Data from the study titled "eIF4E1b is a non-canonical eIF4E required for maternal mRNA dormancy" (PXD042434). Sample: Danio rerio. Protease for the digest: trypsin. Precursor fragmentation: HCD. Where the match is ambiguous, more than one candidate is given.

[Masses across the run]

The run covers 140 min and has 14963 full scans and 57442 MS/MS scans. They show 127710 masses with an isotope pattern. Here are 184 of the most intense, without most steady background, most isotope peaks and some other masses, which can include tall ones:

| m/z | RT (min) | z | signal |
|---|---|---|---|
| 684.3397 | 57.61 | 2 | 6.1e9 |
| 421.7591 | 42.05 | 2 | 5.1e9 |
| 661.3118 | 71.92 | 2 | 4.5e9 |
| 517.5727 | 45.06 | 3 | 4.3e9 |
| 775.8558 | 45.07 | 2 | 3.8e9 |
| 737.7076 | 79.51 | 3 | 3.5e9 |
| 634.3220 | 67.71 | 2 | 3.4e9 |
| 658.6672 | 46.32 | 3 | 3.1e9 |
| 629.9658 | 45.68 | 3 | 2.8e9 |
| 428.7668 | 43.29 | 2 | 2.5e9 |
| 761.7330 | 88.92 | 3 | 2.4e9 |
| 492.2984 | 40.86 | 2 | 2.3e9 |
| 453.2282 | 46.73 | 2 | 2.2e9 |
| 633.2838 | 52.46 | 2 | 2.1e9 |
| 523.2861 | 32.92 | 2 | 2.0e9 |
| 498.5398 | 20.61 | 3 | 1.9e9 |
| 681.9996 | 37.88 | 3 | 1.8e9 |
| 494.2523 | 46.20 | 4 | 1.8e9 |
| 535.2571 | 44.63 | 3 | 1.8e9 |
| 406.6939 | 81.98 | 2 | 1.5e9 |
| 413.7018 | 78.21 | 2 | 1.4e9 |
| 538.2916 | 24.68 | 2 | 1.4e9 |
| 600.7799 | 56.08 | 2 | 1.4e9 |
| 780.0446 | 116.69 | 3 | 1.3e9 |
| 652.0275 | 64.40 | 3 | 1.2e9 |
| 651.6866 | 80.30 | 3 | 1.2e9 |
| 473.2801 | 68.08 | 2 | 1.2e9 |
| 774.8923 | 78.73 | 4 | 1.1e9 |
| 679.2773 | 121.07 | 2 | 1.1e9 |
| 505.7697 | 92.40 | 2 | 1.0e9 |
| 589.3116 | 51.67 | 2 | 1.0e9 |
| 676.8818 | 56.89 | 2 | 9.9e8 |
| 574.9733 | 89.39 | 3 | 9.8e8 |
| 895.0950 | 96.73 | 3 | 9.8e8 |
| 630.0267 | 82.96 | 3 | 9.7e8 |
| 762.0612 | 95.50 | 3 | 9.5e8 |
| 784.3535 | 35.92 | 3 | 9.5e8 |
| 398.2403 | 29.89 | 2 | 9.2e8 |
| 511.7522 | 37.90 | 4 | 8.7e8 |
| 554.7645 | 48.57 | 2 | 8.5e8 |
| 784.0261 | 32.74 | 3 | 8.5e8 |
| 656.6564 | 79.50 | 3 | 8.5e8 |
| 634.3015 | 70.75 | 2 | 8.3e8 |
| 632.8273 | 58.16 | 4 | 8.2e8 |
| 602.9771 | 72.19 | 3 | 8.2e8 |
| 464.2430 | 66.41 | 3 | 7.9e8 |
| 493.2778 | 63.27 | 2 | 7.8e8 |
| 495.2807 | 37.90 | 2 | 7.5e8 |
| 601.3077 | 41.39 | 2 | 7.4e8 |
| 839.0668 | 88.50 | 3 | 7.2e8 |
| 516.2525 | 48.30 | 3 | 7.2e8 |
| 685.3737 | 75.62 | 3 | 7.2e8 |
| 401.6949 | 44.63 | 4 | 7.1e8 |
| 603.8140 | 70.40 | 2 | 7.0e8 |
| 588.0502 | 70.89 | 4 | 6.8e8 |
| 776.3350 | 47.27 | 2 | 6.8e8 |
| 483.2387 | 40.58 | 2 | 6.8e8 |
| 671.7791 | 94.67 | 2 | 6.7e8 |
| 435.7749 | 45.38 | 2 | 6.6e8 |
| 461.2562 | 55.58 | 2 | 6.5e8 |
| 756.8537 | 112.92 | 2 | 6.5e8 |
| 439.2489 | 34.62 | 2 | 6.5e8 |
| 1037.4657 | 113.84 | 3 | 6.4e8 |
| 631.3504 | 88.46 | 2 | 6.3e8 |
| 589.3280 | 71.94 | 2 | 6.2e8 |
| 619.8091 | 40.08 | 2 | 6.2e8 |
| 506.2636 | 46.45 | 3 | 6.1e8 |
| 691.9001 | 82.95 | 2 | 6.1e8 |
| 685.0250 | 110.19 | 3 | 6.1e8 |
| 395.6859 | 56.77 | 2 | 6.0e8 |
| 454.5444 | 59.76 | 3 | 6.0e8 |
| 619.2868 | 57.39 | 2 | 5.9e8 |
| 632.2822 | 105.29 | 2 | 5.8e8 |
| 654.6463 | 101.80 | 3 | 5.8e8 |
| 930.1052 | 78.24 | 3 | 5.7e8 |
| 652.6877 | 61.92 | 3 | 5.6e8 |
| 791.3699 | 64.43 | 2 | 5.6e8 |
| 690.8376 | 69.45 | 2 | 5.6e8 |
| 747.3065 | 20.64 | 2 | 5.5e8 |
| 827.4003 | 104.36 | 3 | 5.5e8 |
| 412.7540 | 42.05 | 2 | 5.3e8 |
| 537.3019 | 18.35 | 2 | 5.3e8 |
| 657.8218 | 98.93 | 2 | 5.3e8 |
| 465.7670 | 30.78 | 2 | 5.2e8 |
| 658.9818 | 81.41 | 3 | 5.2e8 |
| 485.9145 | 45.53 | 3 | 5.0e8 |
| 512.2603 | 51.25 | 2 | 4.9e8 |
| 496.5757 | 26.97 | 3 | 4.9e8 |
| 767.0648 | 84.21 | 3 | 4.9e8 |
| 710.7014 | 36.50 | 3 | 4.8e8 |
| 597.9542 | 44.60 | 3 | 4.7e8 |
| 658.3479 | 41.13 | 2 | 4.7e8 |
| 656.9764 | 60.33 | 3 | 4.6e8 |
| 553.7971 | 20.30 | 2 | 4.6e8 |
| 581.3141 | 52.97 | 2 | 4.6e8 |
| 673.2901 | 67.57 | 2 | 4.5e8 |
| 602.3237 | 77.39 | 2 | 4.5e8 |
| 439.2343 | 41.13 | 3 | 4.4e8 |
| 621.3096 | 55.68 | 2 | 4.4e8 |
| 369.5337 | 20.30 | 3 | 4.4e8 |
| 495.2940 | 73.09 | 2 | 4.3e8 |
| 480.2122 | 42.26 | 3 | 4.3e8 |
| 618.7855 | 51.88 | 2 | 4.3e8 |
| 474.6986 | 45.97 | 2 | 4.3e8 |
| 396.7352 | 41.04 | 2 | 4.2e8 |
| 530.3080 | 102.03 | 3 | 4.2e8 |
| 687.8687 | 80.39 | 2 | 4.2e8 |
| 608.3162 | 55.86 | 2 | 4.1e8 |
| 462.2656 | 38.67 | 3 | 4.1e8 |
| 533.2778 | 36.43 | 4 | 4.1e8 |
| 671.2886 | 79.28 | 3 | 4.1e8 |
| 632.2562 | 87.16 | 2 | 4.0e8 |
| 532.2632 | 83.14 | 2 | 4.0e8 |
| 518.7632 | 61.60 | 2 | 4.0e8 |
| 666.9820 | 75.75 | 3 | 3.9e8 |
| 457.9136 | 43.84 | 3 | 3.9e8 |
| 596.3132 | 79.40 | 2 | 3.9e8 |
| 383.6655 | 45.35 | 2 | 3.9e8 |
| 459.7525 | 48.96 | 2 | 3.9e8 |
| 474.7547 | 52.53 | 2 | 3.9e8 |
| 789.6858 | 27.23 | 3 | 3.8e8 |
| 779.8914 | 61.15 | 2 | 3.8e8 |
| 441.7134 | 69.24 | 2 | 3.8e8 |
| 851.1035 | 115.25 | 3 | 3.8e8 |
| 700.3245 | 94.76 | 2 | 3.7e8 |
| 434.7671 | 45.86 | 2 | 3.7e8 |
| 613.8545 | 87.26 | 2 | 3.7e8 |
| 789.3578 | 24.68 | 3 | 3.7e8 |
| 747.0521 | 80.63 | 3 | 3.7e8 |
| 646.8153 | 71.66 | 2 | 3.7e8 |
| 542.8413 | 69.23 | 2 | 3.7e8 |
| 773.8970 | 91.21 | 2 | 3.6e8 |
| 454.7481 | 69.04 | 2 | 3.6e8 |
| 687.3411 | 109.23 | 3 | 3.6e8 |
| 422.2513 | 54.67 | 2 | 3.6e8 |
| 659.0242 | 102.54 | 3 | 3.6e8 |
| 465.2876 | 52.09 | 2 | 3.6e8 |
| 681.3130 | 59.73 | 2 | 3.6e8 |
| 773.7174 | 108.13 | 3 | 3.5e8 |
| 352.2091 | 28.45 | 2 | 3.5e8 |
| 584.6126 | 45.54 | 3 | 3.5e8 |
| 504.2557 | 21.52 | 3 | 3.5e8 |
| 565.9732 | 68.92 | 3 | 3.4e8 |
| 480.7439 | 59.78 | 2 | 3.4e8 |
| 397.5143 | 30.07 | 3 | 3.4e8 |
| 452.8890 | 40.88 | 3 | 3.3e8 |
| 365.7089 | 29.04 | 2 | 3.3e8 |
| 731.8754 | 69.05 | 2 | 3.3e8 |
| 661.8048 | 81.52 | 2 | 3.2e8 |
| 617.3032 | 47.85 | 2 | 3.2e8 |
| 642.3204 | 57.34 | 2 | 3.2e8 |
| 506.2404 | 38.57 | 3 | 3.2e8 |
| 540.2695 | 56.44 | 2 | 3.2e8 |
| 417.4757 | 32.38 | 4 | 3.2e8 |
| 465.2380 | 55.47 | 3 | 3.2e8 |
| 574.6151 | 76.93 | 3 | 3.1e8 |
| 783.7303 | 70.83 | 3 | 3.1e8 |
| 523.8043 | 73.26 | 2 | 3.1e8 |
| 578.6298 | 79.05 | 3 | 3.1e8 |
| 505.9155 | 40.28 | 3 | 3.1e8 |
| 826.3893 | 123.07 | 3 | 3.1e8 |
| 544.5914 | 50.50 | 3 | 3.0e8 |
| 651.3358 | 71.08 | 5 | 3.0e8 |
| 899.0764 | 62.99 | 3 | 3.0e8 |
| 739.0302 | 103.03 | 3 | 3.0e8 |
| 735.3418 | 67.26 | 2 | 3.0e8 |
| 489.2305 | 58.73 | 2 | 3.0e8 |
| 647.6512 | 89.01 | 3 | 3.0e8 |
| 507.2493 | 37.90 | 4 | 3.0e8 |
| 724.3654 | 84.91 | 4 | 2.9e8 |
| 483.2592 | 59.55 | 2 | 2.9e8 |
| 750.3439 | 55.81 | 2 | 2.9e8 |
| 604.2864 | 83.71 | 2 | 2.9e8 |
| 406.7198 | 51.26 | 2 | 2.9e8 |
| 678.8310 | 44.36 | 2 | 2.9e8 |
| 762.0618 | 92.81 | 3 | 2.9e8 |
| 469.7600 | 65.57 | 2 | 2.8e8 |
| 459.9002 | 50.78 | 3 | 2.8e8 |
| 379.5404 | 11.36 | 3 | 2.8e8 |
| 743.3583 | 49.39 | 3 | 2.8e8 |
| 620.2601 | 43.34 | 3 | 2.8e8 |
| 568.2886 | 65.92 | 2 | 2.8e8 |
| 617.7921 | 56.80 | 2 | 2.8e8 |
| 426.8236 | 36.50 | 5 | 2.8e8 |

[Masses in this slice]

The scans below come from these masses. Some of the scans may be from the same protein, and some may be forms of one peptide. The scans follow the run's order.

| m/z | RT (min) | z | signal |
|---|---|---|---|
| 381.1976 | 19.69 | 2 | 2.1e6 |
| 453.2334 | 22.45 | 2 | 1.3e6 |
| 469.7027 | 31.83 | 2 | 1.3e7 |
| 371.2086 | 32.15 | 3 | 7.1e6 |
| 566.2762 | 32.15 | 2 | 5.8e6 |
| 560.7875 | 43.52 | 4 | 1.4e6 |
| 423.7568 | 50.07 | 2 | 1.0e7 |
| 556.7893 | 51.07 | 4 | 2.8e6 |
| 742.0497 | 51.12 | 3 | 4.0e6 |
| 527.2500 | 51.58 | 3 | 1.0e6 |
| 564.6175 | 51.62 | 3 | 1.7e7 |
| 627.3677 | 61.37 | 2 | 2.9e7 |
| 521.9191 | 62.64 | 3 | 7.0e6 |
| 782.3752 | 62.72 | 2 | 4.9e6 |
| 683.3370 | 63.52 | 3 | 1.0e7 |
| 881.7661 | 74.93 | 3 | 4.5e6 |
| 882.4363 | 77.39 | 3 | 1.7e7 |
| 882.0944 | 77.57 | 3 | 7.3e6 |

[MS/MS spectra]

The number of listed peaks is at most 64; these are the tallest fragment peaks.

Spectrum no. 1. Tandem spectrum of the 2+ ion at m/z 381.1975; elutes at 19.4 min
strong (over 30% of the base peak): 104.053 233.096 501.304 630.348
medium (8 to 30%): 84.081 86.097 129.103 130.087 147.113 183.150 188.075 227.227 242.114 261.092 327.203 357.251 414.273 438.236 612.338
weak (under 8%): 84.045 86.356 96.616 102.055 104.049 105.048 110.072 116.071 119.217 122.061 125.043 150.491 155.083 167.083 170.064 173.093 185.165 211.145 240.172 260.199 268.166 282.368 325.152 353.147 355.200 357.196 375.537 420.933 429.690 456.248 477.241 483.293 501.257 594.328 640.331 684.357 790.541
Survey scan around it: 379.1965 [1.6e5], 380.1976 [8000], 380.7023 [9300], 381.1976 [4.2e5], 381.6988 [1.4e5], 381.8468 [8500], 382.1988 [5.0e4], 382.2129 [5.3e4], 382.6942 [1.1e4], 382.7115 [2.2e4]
Annotation:
Imm-E-18: 84.045
Imm-K-17: 84.081
Imm-L/I: 86.097
Imm-E: 102.055
Imm-M: 104.053
y1-18: 129.103
y1-17: 130.087
y1: 147.113
int(GP): 155.083
int(PI-28): 183.150
int(PI): 211.145
a2: 233.096
int(SGP): 242.114
y2: 260.199
b2: 261.092
int(GPI): 268.166
int(SGPI): 355.200
y3: 357.251
y4: 414.273
y5-18: 483.293
y5: 501.304
y6-18: 612.338
y6: 630.348
Best match: MESGPIK, probability 0.99

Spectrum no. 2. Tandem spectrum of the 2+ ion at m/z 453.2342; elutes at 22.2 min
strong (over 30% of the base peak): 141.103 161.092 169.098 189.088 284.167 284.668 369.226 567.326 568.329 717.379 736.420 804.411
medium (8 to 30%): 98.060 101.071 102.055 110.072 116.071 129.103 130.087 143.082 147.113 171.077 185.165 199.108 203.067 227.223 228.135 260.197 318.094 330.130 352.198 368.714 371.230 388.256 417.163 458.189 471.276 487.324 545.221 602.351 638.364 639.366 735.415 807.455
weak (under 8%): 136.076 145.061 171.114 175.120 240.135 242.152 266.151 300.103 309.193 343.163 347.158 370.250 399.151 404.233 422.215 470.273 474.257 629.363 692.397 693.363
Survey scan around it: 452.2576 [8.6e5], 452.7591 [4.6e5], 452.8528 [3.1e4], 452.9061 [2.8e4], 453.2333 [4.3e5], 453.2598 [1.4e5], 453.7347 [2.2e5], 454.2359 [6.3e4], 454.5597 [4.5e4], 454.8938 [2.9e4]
Annotation:
Imm-Q: 101.071
y1-18: 129.103
y1-17: 130.087
y1: 147.113
a2: 161.092
b2-18: 171.077
b2: 189.088
y2: 260.197
int(SDD): 318.094
int(DDV): 330.130
int(DVQ): 343.163
y3-17: 371.230
y3: 388.256
int(SDDV): 417.163
int(DDVQ): 458.189
y4: 487.324
y5: 602.351
y6: 717.379
y7: 804.411
Best match: TSDDVQLK, probability 0.99

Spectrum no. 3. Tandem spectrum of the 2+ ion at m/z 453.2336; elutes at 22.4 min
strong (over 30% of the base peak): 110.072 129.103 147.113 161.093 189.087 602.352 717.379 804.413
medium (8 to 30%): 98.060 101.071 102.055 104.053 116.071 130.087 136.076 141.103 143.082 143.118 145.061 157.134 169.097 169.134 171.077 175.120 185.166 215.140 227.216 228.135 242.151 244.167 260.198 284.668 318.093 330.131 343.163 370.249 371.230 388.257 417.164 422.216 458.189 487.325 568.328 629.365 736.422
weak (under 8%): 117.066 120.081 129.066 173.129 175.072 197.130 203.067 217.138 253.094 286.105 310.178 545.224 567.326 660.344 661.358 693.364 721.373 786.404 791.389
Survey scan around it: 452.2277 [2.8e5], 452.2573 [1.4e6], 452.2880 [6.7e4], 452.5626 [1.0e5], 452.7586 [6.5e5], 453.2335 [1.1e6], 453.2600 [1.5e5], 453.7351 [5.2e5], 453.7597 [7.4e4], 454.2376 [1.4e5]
The same precursor as scan 2 and at about the same time. The peaks in common include that scan's b2, y1, y2, y3, y4, y5, y6 and y7.
Annotation:
Imm-Q: 101.071
y1-18: 129.103
y1-17: 130.087
y1: 147.113
a2: 161.093
b2-18: 171.077
int(SD-28): 175.072
b2: 189.087
int(SD): 203.067
int(VQ): 228.135
int(QL): 242.151
y4^2: 244.167
y2: 260.198
b3-18: 286.105
int(SDD): 318.093
int(DDV): 330.131
int(DVQ): 343.163
y3-18: 370.249
y3-17: 371.230
y3: 388.257
int(SDDV): 417.164
int(DDVQ): 458.189
y4: 487.325
y5: 602.352
y6: 717.379
y7-18: 786.404
y7: 804.413
Best match: TSDDVQLK, probability 0.99

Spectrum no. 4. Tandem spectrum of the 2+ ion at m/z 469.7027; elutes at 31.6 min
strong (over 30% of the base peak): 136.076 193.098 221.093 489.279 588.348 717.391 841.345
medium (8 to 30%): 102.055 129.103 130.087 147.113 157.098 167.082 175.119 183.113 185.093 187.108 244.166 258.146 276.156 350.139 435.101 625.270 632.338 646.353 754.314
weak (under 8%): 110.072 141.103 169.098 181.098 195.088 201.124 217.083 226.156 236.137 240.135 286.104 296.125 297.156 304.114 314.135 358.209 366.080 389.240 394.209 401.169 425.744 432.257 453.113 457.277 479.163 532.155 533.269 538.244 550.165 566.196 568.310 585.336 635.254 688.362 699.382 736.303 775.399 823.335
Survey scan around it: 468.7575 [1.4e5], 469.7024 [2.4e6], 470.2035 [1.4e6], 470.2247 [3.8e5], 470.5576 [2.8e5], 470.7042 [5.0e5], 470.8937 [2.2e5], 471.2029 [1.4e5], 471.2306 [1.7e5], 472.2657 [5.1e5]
Annotation:
Imm-E: 102.055
y1-18: 129.103
y1-17: 130.087
y1: 147.113
a2: 157.098
b2-18: 167.082
b2: 185.093
y2-18: 258.146
y2: 276.156
int(SES-18): 286.104
b3-18: 296.125
int(SES): 304.114
b3: 314.135
int(ESC[+45.9877]): 366.080
y3: 389.240
b4: 401.169
int(SESC[+45.9877]): 453.113
int(ESC[+45.9877]L): 479.163
b5-18: 532.155
b5: 550.165
y5: 625.270
y6-18: 736.303
y6: 754.314
y7-18: 823.335
y7: 841.345
Best match: PSESC[+45.9877]LEK, probability 0.90

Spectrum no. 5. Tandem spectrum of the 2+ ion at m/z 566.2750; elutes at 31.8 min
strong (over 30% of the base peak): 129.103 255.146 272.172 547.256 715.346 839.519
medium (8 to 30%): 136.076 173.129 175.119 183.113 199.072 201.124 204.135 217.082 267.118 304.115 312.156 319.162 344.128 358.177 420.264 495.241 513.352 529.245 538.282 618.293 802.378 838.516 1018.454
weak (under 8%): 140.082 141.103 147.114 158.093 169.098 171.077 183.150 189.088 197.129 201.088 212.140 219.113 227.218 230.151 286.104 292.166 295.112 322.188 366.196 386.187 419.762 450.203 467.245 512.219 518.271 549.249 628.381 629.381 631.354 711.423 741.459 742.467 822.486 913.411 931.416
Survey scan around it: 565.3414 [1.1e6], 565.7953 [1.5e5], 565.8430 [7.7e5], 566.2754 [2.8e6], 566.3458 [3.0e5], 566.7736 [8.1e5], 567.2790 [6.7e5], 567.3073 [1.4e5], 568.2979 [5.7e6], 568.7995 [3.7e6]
Annotation:
y1-18: 129.103
y1: 147.114
a2: 173.129
b2-18: 183.113
b2: 201.124
y2: 204.135
int(SES-18): 286.104
int(SES): 304.115
b3-18: 312.156
y3: 319.162
int(PMD): 344.128
y7^2: 358.177
y4: 450.203
int(PAPMD): 512.219
y5-18: 529.245
y5: 547.256
y6: 618.293
y7: 715.346
y8: 802.378
y9-18: 913.411
y9: 931.416
y10: 1018.454
Best match: LSESPAPMDGK, probability 0.99

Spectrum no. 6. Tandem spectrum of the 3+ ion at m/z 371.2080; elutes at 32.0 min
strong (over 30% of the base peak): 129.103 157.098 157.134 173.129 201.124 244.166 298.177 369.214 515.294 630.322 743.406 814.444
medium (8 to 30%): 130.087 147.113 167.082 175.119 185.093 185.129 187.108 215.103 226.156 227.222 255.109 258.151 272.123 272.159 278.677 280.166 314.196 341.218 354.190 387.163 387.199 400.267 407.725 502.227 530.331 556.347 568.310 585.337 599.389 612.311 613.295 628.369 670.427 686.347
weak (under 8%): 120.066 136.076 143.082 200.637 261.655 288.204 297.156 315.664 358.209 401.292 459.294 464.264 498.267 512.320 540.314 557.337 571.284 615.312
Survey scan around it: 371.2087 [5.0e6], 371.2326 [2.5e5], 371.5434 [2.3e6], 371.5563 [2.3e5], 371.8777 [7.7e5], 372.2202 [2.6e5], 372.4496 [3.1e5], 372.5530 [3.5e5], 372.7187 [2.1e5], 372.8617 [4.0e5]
Annotation:
y1-18: 129.103
y1-17: 130.087
y1: 147.113
a2: 157.098
int(LA-28): 157.134
b2-18: 167.082
int(SL-28): 173.129
b2: 185.093
int(LA): 185.129
y3^2: 200.637
int(SL): 201.124
y2-18: 226.156
y2: 244.166
y4^2: 258.151
int(SLA): 272.159
b3-18: 280.166
b3: 298.177
y5^2: 315.664
a4: 341.218
b4: 369.214
int(DDR): 387.163
y3: 400.267
y7^2: 407.725
y8^2: 464.264
y4-17: 498.267
y4: 515.294
y5-18: 612.311
y5-17: 613.295
y5: 630.322
y6: 743.406
y7: 814.444
Best match: PSLAIDDRPK, probability 0.99

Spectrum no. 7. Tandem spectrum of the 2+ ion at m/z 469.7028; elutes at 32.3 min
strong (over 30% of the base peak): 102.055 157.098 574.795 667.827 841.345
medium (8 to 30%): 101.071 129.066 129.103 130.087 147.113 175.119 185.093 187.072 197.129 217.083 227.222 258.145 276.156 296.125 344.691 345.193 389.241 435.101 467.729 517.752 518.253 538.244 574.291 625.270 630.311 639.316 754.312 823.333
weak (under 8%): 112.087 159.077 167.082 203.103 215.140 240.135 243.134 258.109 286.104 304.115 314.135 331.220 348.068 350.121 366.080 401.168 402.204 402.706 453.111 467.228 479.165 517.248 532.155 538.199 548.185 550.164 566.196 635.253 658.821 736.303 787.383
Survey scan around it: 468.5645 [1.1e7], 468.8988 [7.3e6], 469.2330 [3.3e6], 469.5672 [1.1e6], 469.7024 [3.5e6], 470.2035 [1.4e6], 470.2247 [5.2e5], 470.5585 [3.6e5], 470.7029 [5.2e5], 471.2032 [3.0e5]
Same precursor as scan 4. The peaks in common include that scan's b4, b5, y1, y2, y3, y5, y6 and y7.
Annotation:
Imm-E: 102.055
y1-18: 129.103
y1-17: 130.087
y1: 147.113
a2: 157.098
b2-18: 167.082
b2: 185.093
int(LE-28): 215.140
int(SE): 217.083
int(LE): 243.134
y2-18: 258.145
y2: 276.156
int(SES-18): 286.104
b3-18: 296.125
int(SES): 304.115
b3: 314.135
int(ESC[+45.9877]-18): 348.068
int(SC[+45.9877]L): 350.121
int(ESC[+45.9877]): 366.080
y3: 389.241
b4: 401.168
int(SESC[+45.9877]): 453.111
int(ESC[+45.9877]L): 479.165
b5-18: 532.155
b5: 550.164
y5: 625.270
y6-18: 736.303
y6: 754.312
y7-18: 823.333
y7: 841.345
Best match: PSESC[+45.9877]LEK, probability 0.90

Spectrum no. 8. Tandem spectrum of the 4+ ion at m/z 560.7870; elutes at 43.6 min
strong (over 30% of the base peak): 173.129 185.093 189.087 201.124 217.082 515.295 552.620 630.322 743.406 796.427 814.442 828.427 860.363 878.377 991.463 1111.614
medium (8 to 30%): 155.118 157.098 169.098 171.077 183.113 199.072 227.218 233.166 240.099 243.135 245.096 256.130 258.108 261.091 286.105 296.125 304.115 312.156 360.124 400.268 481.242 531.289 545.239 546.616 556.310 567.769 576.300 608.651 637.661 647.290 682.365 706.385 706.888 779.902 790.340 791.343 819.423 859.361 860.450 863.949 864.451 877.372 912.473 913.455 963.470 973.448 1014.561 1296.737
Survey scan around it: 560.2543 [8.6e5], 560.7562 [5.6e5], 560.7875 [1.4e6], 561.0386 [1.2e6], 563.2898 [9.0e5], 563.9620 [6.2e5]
Relative to scan 6, the neutral mass is about 1128.52 Da heavier. Recurring here: scan 6's y3, y4, y5, y6 and y7.
Annotation:
int(SP-28): 157.098
int(PA): 169.098
a2: 173.129
b2-18: 183.113
int(SP): 185.093
int(SE-28): 189.087
int(SE-18): 199.072
b2: 201.124
int(SE): 217.082
int(PM[Oxidation]): 245.096
int(SPA): 256.130
int(SES-18): 286.105
int(SES): 304.115
b3-18: 312.156
int(PM[Oxidation]D): 360.124
y3: 400.268
y4: 515.295
int(PM[Oxidation]DGK): 545.239
y15^3: 552.620
y10^2: 556.310
y16^3: 576.300
y17^3: 608.651
y5: 630.322
y18^3: 637.661
y13^2: 706.385
y13^2+i: 706.888
y6: 743.406
y14^2: 779.902
y7-18: 796.427
y7: 814.442
y15-18^2: 819.423
y15^2: 828.427
y16^2: 863.949
y16^2+i: 864.451
y17^2: 912.473
y9: 1014.561
y10: 1111.614
y12: 1296.737
Best match: LSESPAPM[Oxidation]DGKPSLAIDDRPK, probability 0.99

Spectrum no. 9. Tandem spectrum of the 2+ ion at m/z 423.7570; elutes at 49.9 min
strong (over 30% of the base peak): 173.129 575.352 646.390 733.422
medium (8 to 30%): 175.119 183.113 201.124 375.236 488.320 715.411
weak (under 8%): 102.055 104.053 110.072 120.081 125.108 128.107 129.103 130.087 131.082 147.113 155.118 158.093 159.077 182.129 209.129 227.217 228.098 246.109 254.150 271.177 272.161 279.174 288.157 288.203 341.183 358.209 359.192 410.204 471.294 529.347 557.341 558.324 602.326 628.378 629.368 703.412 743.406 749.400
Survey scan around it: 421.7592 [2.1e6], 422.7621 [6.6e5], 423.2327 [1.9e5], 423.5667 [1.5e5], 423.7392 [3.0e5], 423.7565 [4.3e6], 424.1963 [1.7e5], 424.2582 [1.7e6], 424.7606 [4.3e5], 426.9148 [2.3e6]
Annotation:
int(SA-28): 131.082
y1-17: 158.093
int(SA): 159.077
a2: 173.129
y1: 175.119
b2-18: 183.113
b2: 201.124
int(SAS-18): 228.098
int(SAS): 246.109
b3-18: 254.150
y2-17: 271.177
b3: 272.161
y5-18^2: 279.174
int(SLS): 288.157
y2: 288.203
b4-18: 341.183
y3-17: 358.209
b4: 359.192
y3: 375.236
y4-17: 471.294
y4: 488.320
y5-18: 557.341
y5-17: 558.324
y5: 575.352
y6-18: 628.378
y6-17: 629.368
y6: 646.390
y7-18: 715.411
y7: 733.422
Best match: LSASLSLR, probability 0.99

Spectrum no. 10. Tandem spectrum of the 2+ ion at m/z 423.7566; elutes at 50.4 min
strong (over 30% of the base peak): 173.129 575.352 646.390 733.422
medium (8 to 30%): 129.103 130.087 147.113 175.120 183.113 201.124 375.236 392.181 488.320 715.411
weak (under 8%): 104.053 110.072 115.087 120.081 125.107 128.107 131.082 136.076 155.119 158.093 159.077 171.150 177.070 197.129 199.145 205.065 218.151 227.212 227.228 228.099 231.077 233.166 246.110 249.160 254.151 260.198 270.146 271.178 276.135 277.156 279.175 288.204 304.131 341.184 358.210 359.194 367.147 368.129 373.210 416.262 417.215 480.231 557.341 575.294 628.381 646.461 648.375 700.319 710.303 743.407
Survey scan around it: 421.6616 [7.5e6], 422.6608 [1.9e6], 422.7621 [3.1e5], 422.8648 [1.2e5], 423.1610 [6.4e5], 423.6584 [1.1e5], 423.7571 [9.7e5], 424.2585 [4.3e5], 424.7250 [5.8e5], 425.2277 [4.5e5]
Same precursor as scan 9. Recurring here: that scan's b4, y1, y2, y3, y4, y5, y6 and y7.
Annotation:
int(SA-28): 131.082
y1-17: 158.093
int(SA): 159.077
a2: 173.129
y1: 175.120
b2-18: 183.113
b2: 201.124
int(SAS-18): 228.099
int(SAS): 246.110
b3-18: 254.151
y2-17: 271.178
y5-18^2: 279.175
y2: 288.204
b4-18: 341.184
y3-17: 358.210
b4: 359.194
y3: 375.236
y4: 488.320
y5-18: 557.341
y5: 575.352
y6-18: 628.381
y6: 646.390
y7-18: 715.411
y7: 733.422
Best match: LSASLSLR, probability 0.99

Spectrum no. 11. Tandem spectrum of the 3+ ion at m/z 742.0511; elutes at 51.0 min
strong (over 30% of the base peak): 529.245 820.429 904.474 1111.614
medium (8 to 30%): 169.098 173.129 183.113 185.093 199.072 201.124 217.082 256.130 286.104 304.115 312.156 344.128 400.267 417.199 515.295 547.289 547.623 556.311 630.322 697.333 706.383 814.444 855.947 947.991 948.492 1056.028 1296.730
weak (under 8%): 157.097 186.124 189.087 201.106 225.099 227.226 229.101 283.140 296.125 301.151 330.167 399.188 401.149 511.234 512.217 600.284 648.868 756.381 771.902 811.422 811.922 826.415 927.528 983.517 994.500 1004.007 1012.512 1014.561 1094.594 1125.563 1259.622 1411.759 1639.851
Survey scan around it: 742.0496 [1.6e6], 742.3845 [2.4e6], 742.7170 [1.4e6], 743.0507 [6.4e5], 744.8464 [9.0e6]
Compared with scan 8, this peptide measures about 15.99 Da lighter. Recurring here: scan 8's y4, y5, y7, y9, y10, y10^2, y12 and y13^2. Moved by the same mass, divided by the ion's charge: scan 8's y14^2 to 771.902, y15^2 to 820.429, y16^2 to 855.947, y17^2 to 904.474.
Annotation:
int(SP-28): 157.097
int(PA): 169.098
a2: 173.129
b2-18: 183.113
int(SP): 185.093
int(GK): 186.124
int(SE-28): 189.087
int(SE-18): 199.072
int(PM-28): 201.106
b2: 201.124
int(SE): 217.082
int(PM): 229.101
int(SPA): 256.130
int(SES-18): 286.104
int(DGK): 301.151
int(SES): 304.115
b3-18: 312.156
b3: 330.167
int(PMD): 344.128
b4-18: 399.188
y3: 400.267
int(PMDG): 401.149
b4: 417.199
int(PAPMD): 512.217
y4: 515.295
int(PMDGK): 529.245
y10^2: 556.311
y5: 630.322
y12^2: 648.868
b14-17^2: 697.333
y13^2: 706.383
y14^2: 771.902
y15-18^2: 811.422
y15-17^2: 811.922
y7: 814.444
y15^2: 820.429
y16^2: 855.947
y17^2: 904.474
y8: 927.528
y18^2: 947.991
y18^2+i: 948.492
y19-17^2: 1004.007
y19^2: 1012.512
y9: 1014.561
y20^2: 1056.028
y10-17: 1094.594
y10: 1111.614
y12: 1296.730
y13: 1411.759
y15: 1639.851
Best match: LSESPAPMDGKPSLAIDDRPK, probability 0.99

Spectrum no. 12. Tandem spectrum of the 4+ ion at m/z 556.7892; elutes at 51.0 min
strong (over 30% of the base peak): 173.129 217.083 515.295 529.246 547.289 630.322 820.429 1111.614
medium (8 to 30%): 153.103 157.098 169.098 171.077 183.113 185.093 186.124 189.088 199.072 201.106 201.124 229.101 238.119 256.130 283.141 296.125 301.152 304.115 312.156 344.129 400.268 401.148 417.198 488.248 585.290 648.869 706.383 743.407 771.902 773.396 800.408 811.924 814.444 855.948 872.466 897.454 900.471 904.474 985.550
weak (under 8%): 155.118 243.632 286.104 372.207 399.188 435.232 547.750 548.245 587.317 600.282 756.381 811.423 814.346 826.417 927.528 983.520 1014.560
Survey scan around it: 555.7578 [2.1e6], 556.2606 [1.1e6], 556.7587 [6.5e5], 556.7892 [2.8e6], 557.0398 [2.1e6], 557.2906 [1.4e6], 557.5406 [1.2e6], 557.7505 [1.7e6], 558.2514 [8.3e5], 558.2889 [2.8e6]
The same neutral mass as scan 11, in a different charge state and at about the same time. Shared peaks include scan 11's y9, y10, y12^2, y13^2, y14^2, y15^2, y16^2 and y17^2.
Annotation:
int(SP-28): 157.098
int(PA): 169.098
a2: 173.129
b2-18: 183.113
int(SP): 185.093
int(GK): 186.124
int(SE-28): 189.088
int(SE-18): 199.072
int(PM-28): 201.106
b2: 201.124
int(SE): 217.083
int(PM): 229.101
int(SPA-18): 238.119
int(SPA): 256.130
int(SES-18): 286.104
int(DGK): 301.152
int(SES): 304.115
b3-18: 312.156
int(PMD): 344.129
y6^2: 372.207
b4-18: 399.188
y3: 400.268
int(PMDG): 401.148
b4: 417.198
y4: 515.295
int(PMDGK): 529.246
y15^3: 547.289
b6: 585.290
y5: 630.322
y12^2: 648.869
y13^2: 706.383
y6: 743.407
y14^2: 771.902
y15-18^2: 811.423
y15-18^2+i: 811.924
y7: 814.444
y15^2: 820.429
y16^2: 855.948
y17^2: 904.474
y8: 927.528
y9: 1014.560
y10: 1111.614
Best match: LSESPAPMDGKPSLAIDDRPK, probability 0.99

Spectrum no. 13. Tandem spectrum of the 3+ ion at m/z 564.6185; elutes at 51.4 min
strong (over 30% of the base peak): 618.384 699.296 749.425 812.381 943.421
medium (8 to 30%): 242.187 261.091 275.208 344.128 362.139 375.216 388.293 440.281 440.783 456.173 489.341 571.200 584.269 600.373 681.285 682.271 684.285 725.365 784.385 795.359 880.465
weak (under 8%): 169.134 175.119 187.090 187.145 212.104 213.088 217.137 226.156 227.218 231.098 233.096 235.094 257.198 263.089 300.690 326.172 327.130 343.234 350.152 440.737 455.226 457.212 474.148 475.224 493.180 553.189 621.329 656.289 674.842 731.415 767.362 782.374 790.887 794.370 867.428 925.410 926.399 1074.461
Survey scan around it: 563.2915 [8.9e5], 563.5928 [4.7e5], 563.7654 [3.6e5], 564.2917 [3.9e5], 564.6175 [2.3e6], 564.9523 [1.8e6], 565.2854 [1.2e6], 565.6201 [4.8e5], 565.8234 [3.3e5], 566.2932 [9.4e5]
Annotation:
int(PN): 212.104
int(ET-18): 213.088
b2: 226.156
int(ET): 231.098
int(ME-28): 233.096
int(MM-28): 235.094
int(LK): 242.187
y2-18: 257.198
int(ME): 261.091
int(MM): 263.089
y2: 275.208
y5-18^2: 300.690
int(PND): 327.130
int(TLK): 343.234
int(MET-18): 344.128
b6^2: 350.152
int(MET): 362.139
y6^2: 375.216
y3: 388.293
y7^2: 440.737
b4: 455.226
int(PNDE): 456.173
int(NDED): 474.148
int(METL): 475.224
y4: 489.341
int(MMET): 493.180
int(PNDED): 571.200
b5: 584.269
y5-18: 600.373
y5: 618.384
b6-18: 681.285
b6-17: 682.271
int(PNDEDL): 684.285
b6: 699.296
y6-18: 731.415
y6: 749.425
y13^2: 782.374
a7: 784.385
b7-18: 794.370
b7-17: 795.359
b7: 812.381
y7: 880.465
b8-18: 925.410
b8-17: 926.399
b8: 943.421
b9: 1074.461
Best match: KPNDEDLMMETLKK, probability 0.99

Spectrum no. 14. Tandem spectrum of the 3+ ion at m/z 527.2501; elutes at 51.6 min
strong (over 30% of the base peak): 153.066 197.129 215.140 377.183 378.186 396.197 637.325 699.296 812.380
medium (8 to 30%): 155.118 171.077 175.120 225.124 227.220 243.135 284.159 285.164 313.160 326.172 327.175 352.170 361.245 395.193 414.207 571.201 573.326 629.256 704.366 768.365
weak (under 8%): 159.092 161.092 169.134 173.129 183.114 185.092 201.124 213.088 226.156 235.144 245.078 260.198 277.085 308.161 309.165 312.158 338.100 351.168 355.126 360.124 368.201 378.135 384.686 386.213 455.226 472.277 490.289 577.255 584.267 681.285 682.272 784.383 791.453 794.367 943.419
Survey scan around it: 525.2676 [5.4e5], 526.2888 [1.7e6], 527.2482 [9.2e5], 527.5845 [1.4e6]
Against scan 13, the neutral mass is about 112.11 Da lighter. The peaks in common include that scan's b2, b4, b5, b6, b7 and b8. Moved by the same mass, divided by the ion's charge: that scan's y6 to 637.325 (y5 here), y7 to 768.365 (y6 here), y7^2 to 384.686 (y6^2 here).
Annotation:
b2: 226.156
y2: 260.198
int(M[Oxidation]ET-18): 360.124
y3: 361.245
int(M[Oxidation]ET): 378.135
y6^2: 384.686
b4: 455.226
y4-18: 472.277
y4: 490.289
int(PNDED): 571.201
y5-64: 573.326
b5: 584.267
y5: 637.325
b6-18: 681.285
b6-17: 682.272
b6: 699.296
y6-64: 704.366
y6: 768.365
a7: 784.383
b7-18: 794.367
b7: 812.380
b8: 943.419
Best match: KPNDEDLMM[Oxidation]ETLK, probability 0.99

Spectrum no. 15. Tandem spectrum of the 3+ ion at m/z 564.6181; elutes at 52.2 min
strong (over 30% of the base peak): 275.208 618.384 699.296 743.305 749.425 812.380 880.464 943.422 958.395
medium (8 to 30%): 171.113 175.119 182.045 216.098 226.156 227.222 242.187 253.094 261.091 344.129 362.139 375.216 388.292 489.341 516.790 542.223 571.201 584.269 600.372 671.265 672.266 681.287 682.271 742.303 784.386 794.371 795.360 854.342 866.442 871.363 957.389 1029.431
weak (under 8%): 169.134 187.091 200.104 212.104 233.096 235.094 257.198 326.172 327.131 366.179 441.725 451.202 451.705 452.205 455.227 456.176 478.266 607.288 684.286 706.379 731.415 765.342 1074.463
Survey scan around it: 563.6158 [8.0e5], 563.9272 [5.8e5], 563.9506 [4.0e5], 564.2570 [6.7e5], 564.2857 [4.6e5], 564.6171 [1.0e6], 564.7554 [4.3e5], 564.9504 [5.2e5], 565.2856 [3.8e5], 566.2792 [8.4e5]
Same precursor as scan 13. Shared peaks include that scan's b9, y2, y3, y4, y5, y6, y6^2 and y7.
Annotation:
int(PN): 212.104
b2: 226.156
int(ME-28): 233.096
int(LK): 242.187
y2-18: 257.198
int(ME): 261.091
y2: 275.208
int(PND): 327.131
int(MET-18): 344.129
int(MET): 362.139
y6^2: 375.216
y3: 388.292
b4: 455.227
int(PNDE): 456.176
y4: 489.341
int(PNDED): 571.201
b5: 584.269
y5-18: 600.372
y5: 618.384
b6-18: 681.287
b6-17: 682.271
int(PNDEDL): 684.286
b6: 699.296
y6-18: 731.415
y6: 749.425
a7: 784.386
b7-18: 794.371
b7-17: 795.360
b7: 812.380
y7: 880.464
b8: 943.422
b9: 1074.463
Best match: KPNDEDLMMETLKK, probability 0.99

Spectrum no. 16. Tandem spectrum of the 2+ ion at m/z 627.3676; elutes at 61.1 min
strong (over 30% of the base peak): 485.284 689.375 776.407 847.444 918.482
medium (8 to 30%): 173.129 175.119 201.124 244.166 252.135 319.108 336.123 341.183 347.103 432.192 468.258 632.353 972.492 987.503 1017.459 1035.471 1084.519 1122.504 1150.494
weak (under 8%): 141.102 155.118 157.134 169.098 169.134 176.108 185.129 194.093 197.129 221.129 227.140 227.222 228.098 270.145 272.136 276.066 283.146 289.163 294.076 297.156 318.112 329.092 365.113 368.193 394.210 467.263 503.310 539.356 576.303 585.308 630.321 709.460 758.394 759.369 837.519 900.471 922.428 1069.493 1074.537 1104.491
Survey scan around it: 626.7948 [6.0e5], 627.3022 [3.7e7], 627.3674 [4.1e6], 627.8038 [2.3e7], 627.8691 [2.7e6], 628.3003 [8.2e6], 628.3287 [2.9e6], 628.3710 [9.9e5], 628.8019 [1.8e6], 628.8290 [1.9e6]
Annotation:
a2: 221.129
y2-17: 227.140
y2: 244.166
y10^2: 503.310
y5: 539.356
y7: 709.460
y8: 837.519
Best match: FTPAQAVPVVPK, probability 0.60

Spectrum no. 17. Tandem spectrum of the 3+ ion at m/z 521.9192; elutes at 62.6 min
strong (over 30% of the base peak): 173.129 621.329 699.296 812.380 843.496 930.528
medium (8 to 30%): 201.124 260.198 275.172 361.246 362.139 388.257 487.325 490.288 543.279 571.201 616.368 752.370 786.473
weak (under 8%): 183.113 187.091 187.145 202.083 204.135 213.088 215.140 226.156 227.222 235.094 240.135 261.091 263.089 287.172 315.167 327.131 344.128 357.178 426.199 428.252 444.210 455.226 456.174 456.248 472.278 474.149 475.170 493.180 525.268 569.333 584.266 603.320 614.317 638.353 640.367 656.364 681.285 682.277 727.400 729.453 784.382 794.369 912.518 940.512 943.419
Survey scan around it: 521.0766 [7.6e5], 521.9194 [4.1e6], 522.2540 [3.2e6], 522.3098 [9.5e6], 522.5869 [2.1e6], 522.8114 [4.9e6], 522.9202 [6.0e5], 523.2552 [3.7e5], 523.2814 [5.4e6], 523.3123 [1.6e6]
Compared with scan 14, this peptide measures about 15.99 Da lighter. Shared peaks include scan 14's b4, b5, b6, b7, b8, y2, y3 and y4. Shifted by that mass: that scan's y5 to 621.329, y6 to 752.370.
Annotation:
b2: 226.156
y2: 260.198
int(PND): 327.131
int(MET-18): 344.128
y3: 361.246
int(MET): 362.139
b4: 455.226
int(PNDE): 456.174
y4-18: 472.278
int(NDED): 474.149
y4: 490.288
int(MMET): 493.180
int(PNDED): 571.201
b5: 584.266
y5-18: 603.320
y5: 621.329
b6-18: 681.285
b6: 699.296
y6: 752.370
a7: 784.382
b7-18: 794.369
b7: 812.380
b8: 943.419
Best match: KPNDEDLMMETLK, probability 0.99
Likely also present: ISGGLEVLAGK, 2+, precursor 522.31. Ions: b2 201.124, y2 204.135, y3 275.172, b4 315.167, y4 388.257, b5 428.252, y5 487.325, y6 616.368, b7 656.364, y7 729.453, y8 786.473, y9 843.496, y10 930.528

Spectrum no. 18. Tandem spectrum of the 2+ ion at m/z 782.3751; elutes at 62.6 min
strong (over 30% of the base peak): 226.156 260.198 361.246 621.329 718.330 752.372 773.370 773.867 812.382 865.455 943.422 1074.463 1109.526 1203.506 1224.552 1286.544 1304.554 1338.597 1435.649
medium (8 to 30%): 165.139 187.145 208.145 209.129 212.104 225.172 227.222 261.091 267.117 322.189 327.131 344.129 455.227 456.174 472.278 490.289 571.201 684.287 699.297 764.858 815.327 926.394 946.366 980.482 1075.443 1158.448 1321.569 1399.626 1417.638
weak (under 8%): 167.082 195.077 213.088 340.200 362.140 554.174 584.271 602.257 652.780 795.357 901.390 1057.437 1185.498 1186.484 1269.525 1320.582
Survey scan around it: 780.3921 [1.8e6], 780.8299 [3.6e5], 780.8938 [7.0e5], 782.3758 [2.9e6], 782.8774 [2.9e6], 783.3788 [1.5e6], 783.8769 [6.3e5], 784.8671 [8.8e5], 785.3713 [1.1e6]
Same neutral mass as scan 17, at another charge and at about the same time. Recurring here: that scan's b6, b7, b8, y2, y3, y4, y5 and y6.
Annotation:
b2-18: 208.145
b2-17: 209.129
int(PN): 212.104
b2: 226.156
y2: 260.198
int(ME): 261.091
b3-18: 322.189
int(PND): 327.131
b3: 340.200
int(MET-18): 344.129
y3: 361.246
int(MET): 362.140
b4: 455.227
int(PNDE): 456.174
y4-18: 472.278
y4: 490.289
int(PNDED): 571.201
b5: 584.271
b10^2: 602.257
y5: 621.329
b11^2: 652.780
int(PNDEDL): 684.287
b6: 699.297
y12^2: 718.330
y6: 752.372
precursor-18^2: 773.370
precursor-17^2: 773.867
b7-17: 795.357
b7: 812.382
y7: 865.455
b8-17: 926.394
b8: 943.422
y8: 980.482
b9-17: 1057.437
b9: 1074.463
y9: 1109.526
b10-18: 1185.498
b10-17: 1186.484
b10: 1203.506
y10: 1224.552
b11-18: 1286.544
b11: 1304.554
y11-18: 1320.582
y11-17: 1321.569
y11: 1338.597
b12-18: 1399.626
b12: 1417.638
y12: 1435.649
Best match: KPNDEDLMMETLK, probability 0.99

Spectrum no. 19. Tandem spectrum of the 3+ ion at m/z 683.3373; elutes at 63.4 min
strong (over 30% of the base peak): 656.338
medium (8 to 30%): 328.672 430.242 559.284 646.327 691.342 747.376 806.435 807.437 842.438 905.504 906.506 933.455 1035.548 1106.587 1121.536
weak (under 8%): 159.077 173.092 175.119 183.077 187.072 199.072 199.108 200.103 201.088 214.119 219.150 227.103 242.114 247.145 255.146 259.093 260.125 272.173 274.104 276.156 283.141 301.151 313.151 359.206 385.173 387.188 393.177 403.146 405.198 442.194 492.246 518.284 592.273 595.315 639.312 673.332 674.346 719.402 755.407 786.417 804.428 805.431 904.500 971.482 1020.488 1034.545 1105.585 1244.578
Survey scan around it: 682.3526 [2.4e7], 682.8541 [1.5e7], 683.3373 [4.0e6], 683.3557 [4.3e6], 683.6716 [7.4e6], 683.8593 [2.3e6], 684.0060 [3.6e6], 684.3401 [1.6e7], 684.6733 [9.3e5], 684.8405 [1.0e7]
Annotation:
int(EA-28): 173.092
y1: 175.119
b2-17: 183.077
int(GE): 187.072
int(PE-28): 199.108
b2: 200.103
int(EA): 201.088
int(PE): 227.103
y2-17: 255.146
int(EE): 259.093
y2: 272.173
int(SGE): 274.104
b3-18: 283.141
b3: 301.151
y6^2: 328.672
y3: 359.206
int(PEAS): 385.173
int(ISGE): 387.188
int(QTY): 393.177
int(SGEE): 403.146
y4: 430.242
int(TYQV): 492.246
y5: 559.284
b5: 592.273
y6-17: 639.312
y6: 656.338
b6-18: 673.332
b6: 691.342
y7: 755.407
b7-18: 786.417
b7: 804.428
y8: 842.438
y9: 971.482
y12: 1244.578
Best match: AQTYQVISGEESVPEASPR, probability 0.99
Likely also present: TGTAEVSSILEEK, 2+, precursor 682.35. Ions: b2 159.077, b3 260.125, y2 276.156, y3 405.198, y4 518.284, y7 805.431, y8 904.500

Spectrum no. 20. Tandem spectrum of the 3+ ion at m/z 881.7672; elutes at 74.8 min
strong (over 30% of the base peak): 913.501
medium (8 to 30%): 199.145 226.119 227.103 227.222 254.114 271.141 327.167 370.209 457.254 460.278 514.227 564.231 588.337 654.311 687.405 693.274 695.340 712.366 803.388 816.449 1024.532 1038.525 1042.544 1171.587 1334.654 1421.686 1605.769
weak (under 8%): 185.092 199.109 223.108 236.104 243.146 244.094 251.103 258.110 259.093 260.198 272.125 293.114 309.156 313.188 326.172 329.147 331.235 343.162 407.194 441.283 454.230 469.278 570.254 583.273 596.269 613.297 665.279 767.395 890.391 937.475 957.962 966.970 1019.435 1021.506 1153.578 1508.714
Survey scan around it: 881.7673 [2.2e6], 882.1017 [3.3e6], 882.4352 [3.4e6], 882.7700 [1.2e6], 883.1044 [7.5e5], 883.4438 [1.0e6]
Annotation:
int(PS): 185.092
int(TP): 199.109
b2: 199.145
int(SY-28): 223.108
int(PQ): 226.119
int(EP): 227.103
int(NE): 244.094
int(SY): 251.103
int(PSS-18): 254.114
int(QE): 258.110
int(EE): 259.093
y2: 260.198
int(VNG): 271.141
int(PSS): 272.125
int(YE): 293.114
int(PQT-18): 309.156
b3: 313.188
int(PEV): 326.172
int(PQT): 327.167
int(QEA): 329.147
y3: 331.235
int(VNE): 343.162
b4: 370.209
a5: 441.283
int(PEVQ): 454.230
y8^2: 457.254
y4: 460.278
b5: 469.278
int(PSSYE): 564.231
int(PEVQE): 583.273
y5: 588.337
int(PEVQEA): 654.311
y6: 687.405
int(PSSYEE): 693.274
b7-17: 695.340
b7: 712.366
y14^2: 803.388
y7: 816.449
y8: 913.501
b9: 937.475
y17-17^2: 957.962
b10-17: 1021.506
y9-18: 1024.532
b10: 1038.525
y9: 1042.544
y10-18: 1153.578
y10: 1171.587
y11: 1334.654
y12: 1421.686
y13: 1508.714
y14: 1605.769
Best match: VVNGVNEPQTPSSYEEPEVQEALK, probability 0.99

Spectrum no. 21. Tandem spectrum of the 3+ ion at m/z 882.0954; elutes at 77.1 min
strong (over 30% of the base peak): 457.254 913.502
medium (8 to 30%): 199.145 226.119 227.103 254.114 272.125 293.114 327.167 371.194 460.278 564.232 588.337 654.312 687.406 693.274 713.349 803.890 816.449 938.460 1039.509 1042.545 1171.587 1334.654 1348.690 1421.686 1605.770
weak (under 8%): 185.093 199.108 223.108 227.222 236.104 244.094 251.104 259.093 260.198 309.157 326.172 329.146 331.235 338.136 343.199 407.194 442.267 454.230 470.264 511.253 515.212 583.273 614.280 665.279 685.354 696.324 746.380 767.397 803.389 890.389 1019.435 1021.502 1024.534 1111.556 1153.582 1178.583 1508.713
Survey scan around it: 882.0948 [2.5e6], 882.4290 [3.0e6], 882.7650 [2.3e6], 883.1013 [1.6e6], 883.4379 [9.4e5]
Relative to scan 20, the neutral mass is about 0.98 Da heavier. Shared peaks include scan 20's y8^2, y9, y10, y11, y12, y13, y14 and y14^2. Moved by the same mass: that scan's b4 to 371.194, b5 to 470.264, b7 to 713.349, b9 to 938.460, b10 to 1039.509.
Annotation:
int(PS): 185.093
int(TP): 199.108
b2: 199.145
int(SY-28): 223.108
int(PQ): 226.119
int(EP): 227.103
int(NE): 244.094
int(SY): 251.104
int(EE): 259.093
y2: 260.198
int(VN[Deamidated]G): 272.125
int(YE): 293.114
int(PQT-18): 309.157
int(PEV): 326.172
int(PQT): 327.167
int(QEA): 329.146
y3: 331.235
int(SSY): 338.136
a4: 343.199
b4: 371.194
y4-18: 442.267
int(PEVQ): 454.230
y8^2: 457.254
y4: 460.278
b5: 470.264
int(PQTPS): 511.253
int(PSSYE): 564.232
int(PEVQE): 583.273
y5: 588.337
int(PEVQEA): 654.312
a7: 685.354
y6: 687.406
int(PSSYEE): 693.274
b7-17: 696.324
b7: 713.349
y14^2: 803.389
y14^2+i: 803.890
y7: 816.449
y8: 913.502
b9: 938.460
b10-18: 1021.502
y9-18: 1024.534
b10: 1039.509
y9: 1042.545
y10-18: 1153.582
y10: 1171.587
y11: 1334.654
y12: 1421.686
y13: 1508.713
y14: 1605.770
Best match: VVN[Deamidated]GVNEPQTPSSYEEPEVQEALK, probability 0.95

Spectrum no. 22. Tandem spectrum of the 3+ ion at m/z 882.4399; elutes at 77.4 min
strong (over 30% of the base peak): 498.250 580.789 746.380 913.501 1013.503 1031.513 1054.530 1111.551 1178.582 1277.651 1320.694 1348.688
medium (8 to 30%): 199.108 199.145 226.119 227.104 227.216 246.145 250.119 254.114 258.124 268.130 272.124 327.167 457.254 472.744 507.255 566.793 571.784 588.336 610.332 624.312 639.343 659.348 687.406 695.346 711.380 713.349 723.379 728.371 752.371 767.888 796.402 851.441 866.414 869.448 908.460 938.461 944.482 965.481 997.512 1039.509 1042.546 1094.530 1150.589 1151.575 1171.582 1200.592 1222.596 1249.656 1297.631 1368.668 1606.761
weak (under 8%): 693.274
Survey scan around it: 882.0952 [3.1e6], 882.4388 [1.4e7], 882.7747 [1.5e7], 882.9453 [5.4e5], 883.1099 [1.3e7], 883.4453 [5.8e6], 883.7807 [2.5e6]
Annotation:
b2: 199.145
y8^2: 457.254
y5: 588.336
y6: 687.406
b7: 713.349
y8: 913.501
b9: 938.461
b10: 1039.509
y9: 1042.546
y10: 1171.582
Best match: VVN[Deamidated]GVNEPQTPSSYEEPEVQEALK picked at isotope +1, probability 0.65; alternatively VVNGVN[Deamidated]EPQTPSSYEEPEVQEALK picked at isotope +1, probability 0.25

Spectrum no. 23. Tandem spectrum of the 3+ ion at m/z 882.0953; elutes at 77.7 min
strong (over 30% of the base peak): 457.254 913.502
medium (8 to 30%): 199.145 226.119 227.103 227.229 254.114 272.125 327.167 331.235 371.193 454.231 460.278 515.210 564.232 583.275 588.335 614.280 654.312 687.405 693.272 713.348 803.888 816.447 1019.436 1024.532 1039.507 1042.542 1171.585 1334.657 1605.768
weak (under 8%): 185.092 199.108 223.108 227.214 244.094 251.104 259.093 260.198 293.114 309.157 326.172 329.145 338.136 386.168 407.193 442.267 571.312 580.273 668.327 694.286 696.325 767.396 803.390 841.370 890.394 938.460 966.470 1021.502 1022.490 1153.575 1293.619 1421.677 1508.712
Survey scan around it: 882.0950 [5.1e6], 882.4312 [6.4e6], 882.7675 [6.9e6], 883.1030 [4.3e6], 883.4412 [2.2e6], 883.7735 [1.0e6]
Same precursor as scan 21. Recurring here: scan 21's y8^2, y9, y10, y11, y12, y13, y14 and y14^2.
Annotation:
int(PS): 185.092
int(TP): 199.108
b2: 199.145
int(SY-28): 223.108
int(PQ): 226.119
int(EP): 227.103
int(NE): 244.094
int(SY): 251.104
int(EE): 259.093
y2: 260.198
int(VN[Deamidated]G): 272.125
int(YE): 293.114
int(PQT-18): 309.157
int(PEV): 326.172
int(PQT): 327.167
int(QEA): 329.145
y3: 331.235
int(SSY): 338.136
b4: 371.193
int(N[Deamidated]GVN): 386.168
y4-18: 442.267
int(PEVQ): 454.231
y8^2: 457.254
y4: 460.278
int(PSSYE): 564.232
y5-17: 571.312
int(PEVQE): 583.275
y5: 588.335
int(PEVQEA): 654.312
y6: 687.405
int(PSSYEE): 693.272
b7-17: 696.325
b7: 713.348
y14^2: 803.390
y14^2+i: 803.888
y7: 816.447
y8: 913.502
b9: 938.460
y17^2: 966.470
b10-18: 1021.502
b10-17: 1022.490
y9-18: 1024.532
b10: 1039.507
y9: 1042.542
y10-18: 1153.575
y10: 1171.585
y11: 1334.657
y12: 1421.677
y13: 1508.712
y14: 1605.768
Best match: VVN[Deamidated]GVNEPQTPSSYEEPEVQEALK, probability 0.95

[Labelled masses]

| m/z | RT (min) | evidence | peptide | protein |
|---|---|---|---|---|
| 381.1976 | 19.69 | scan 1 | MESGPIK | eif4g3a |
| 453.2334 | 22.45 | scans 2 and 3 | TSDDVQLK | eif4g3a |
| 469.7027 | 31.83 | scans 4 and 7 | PSESC[+45.9877]LEK | eif4g3a |
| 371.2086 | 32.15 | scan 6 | PSLAIDDRPK | eif4g3a |
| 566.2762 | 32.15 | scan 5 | LSESPAPMDGK | eif4g3a |
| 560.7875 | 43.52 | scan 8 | LSESPAPM[Oxidation]DGKPSLAIDDRPK | eif4g3a |
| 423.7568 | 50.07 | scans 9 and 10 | LSASLSLR | eif4g3a |
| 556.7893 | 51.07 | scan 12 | LSESPAPMDGKPSLAIDDRPK | eif4g3a |
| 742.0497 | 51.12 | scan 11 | LSESPAPMDGKPSLAIDDRPK | eif4g3a |
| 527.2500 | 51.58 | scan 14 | KPNDEDLMM[Oxidation]ETLK | eif4g3a |
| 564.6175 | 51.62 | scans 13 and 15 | KPNDEDLMMETLKK | eif4g3a |
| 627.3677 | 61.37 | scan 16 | FTPAQAVPVVPK (uncertain) | eif4g3a, if the peptide is right |
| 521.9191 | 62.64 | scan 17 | KPNDEDLMMETLK | eif4g3a |
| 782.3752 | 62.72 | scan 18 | KPNDEDLMMETLK | eif4g3a |
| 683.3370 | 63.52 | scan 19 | AQTYQVISGEESVPEASPR | eif4g3a |
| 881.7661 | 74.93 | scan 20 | VVNGVNEPQTPSSYEEPEVQEALK | eif4g3a |
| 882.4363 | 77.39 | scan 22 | VVN[Deamidated]GVNEPQTPSSYEEPEVQEALK picked at isotope +1 (uncertain) | eif4g3a |
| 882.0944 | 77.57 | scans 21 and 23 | VVN[Deamidated]GVNEPQTPSSYEEPEVQEALK | eif4g3a |

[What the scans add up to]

- Scans 1, 2, 3, 4, 5, 6, 7, 8, 9, 10, 11, 12, 13, 14, 15, 17, 18, 19, 20, 21, 22 and 23: 11 peptides of Eukaryotic translation initiation factor 4 gamma, 3a (eif4g3a, A0A140LGN9). These scans cover residues 389-416, 424-431, 476-526, 607-614 and 645-658 of its 1711 residues. Scan 16 may belong here too.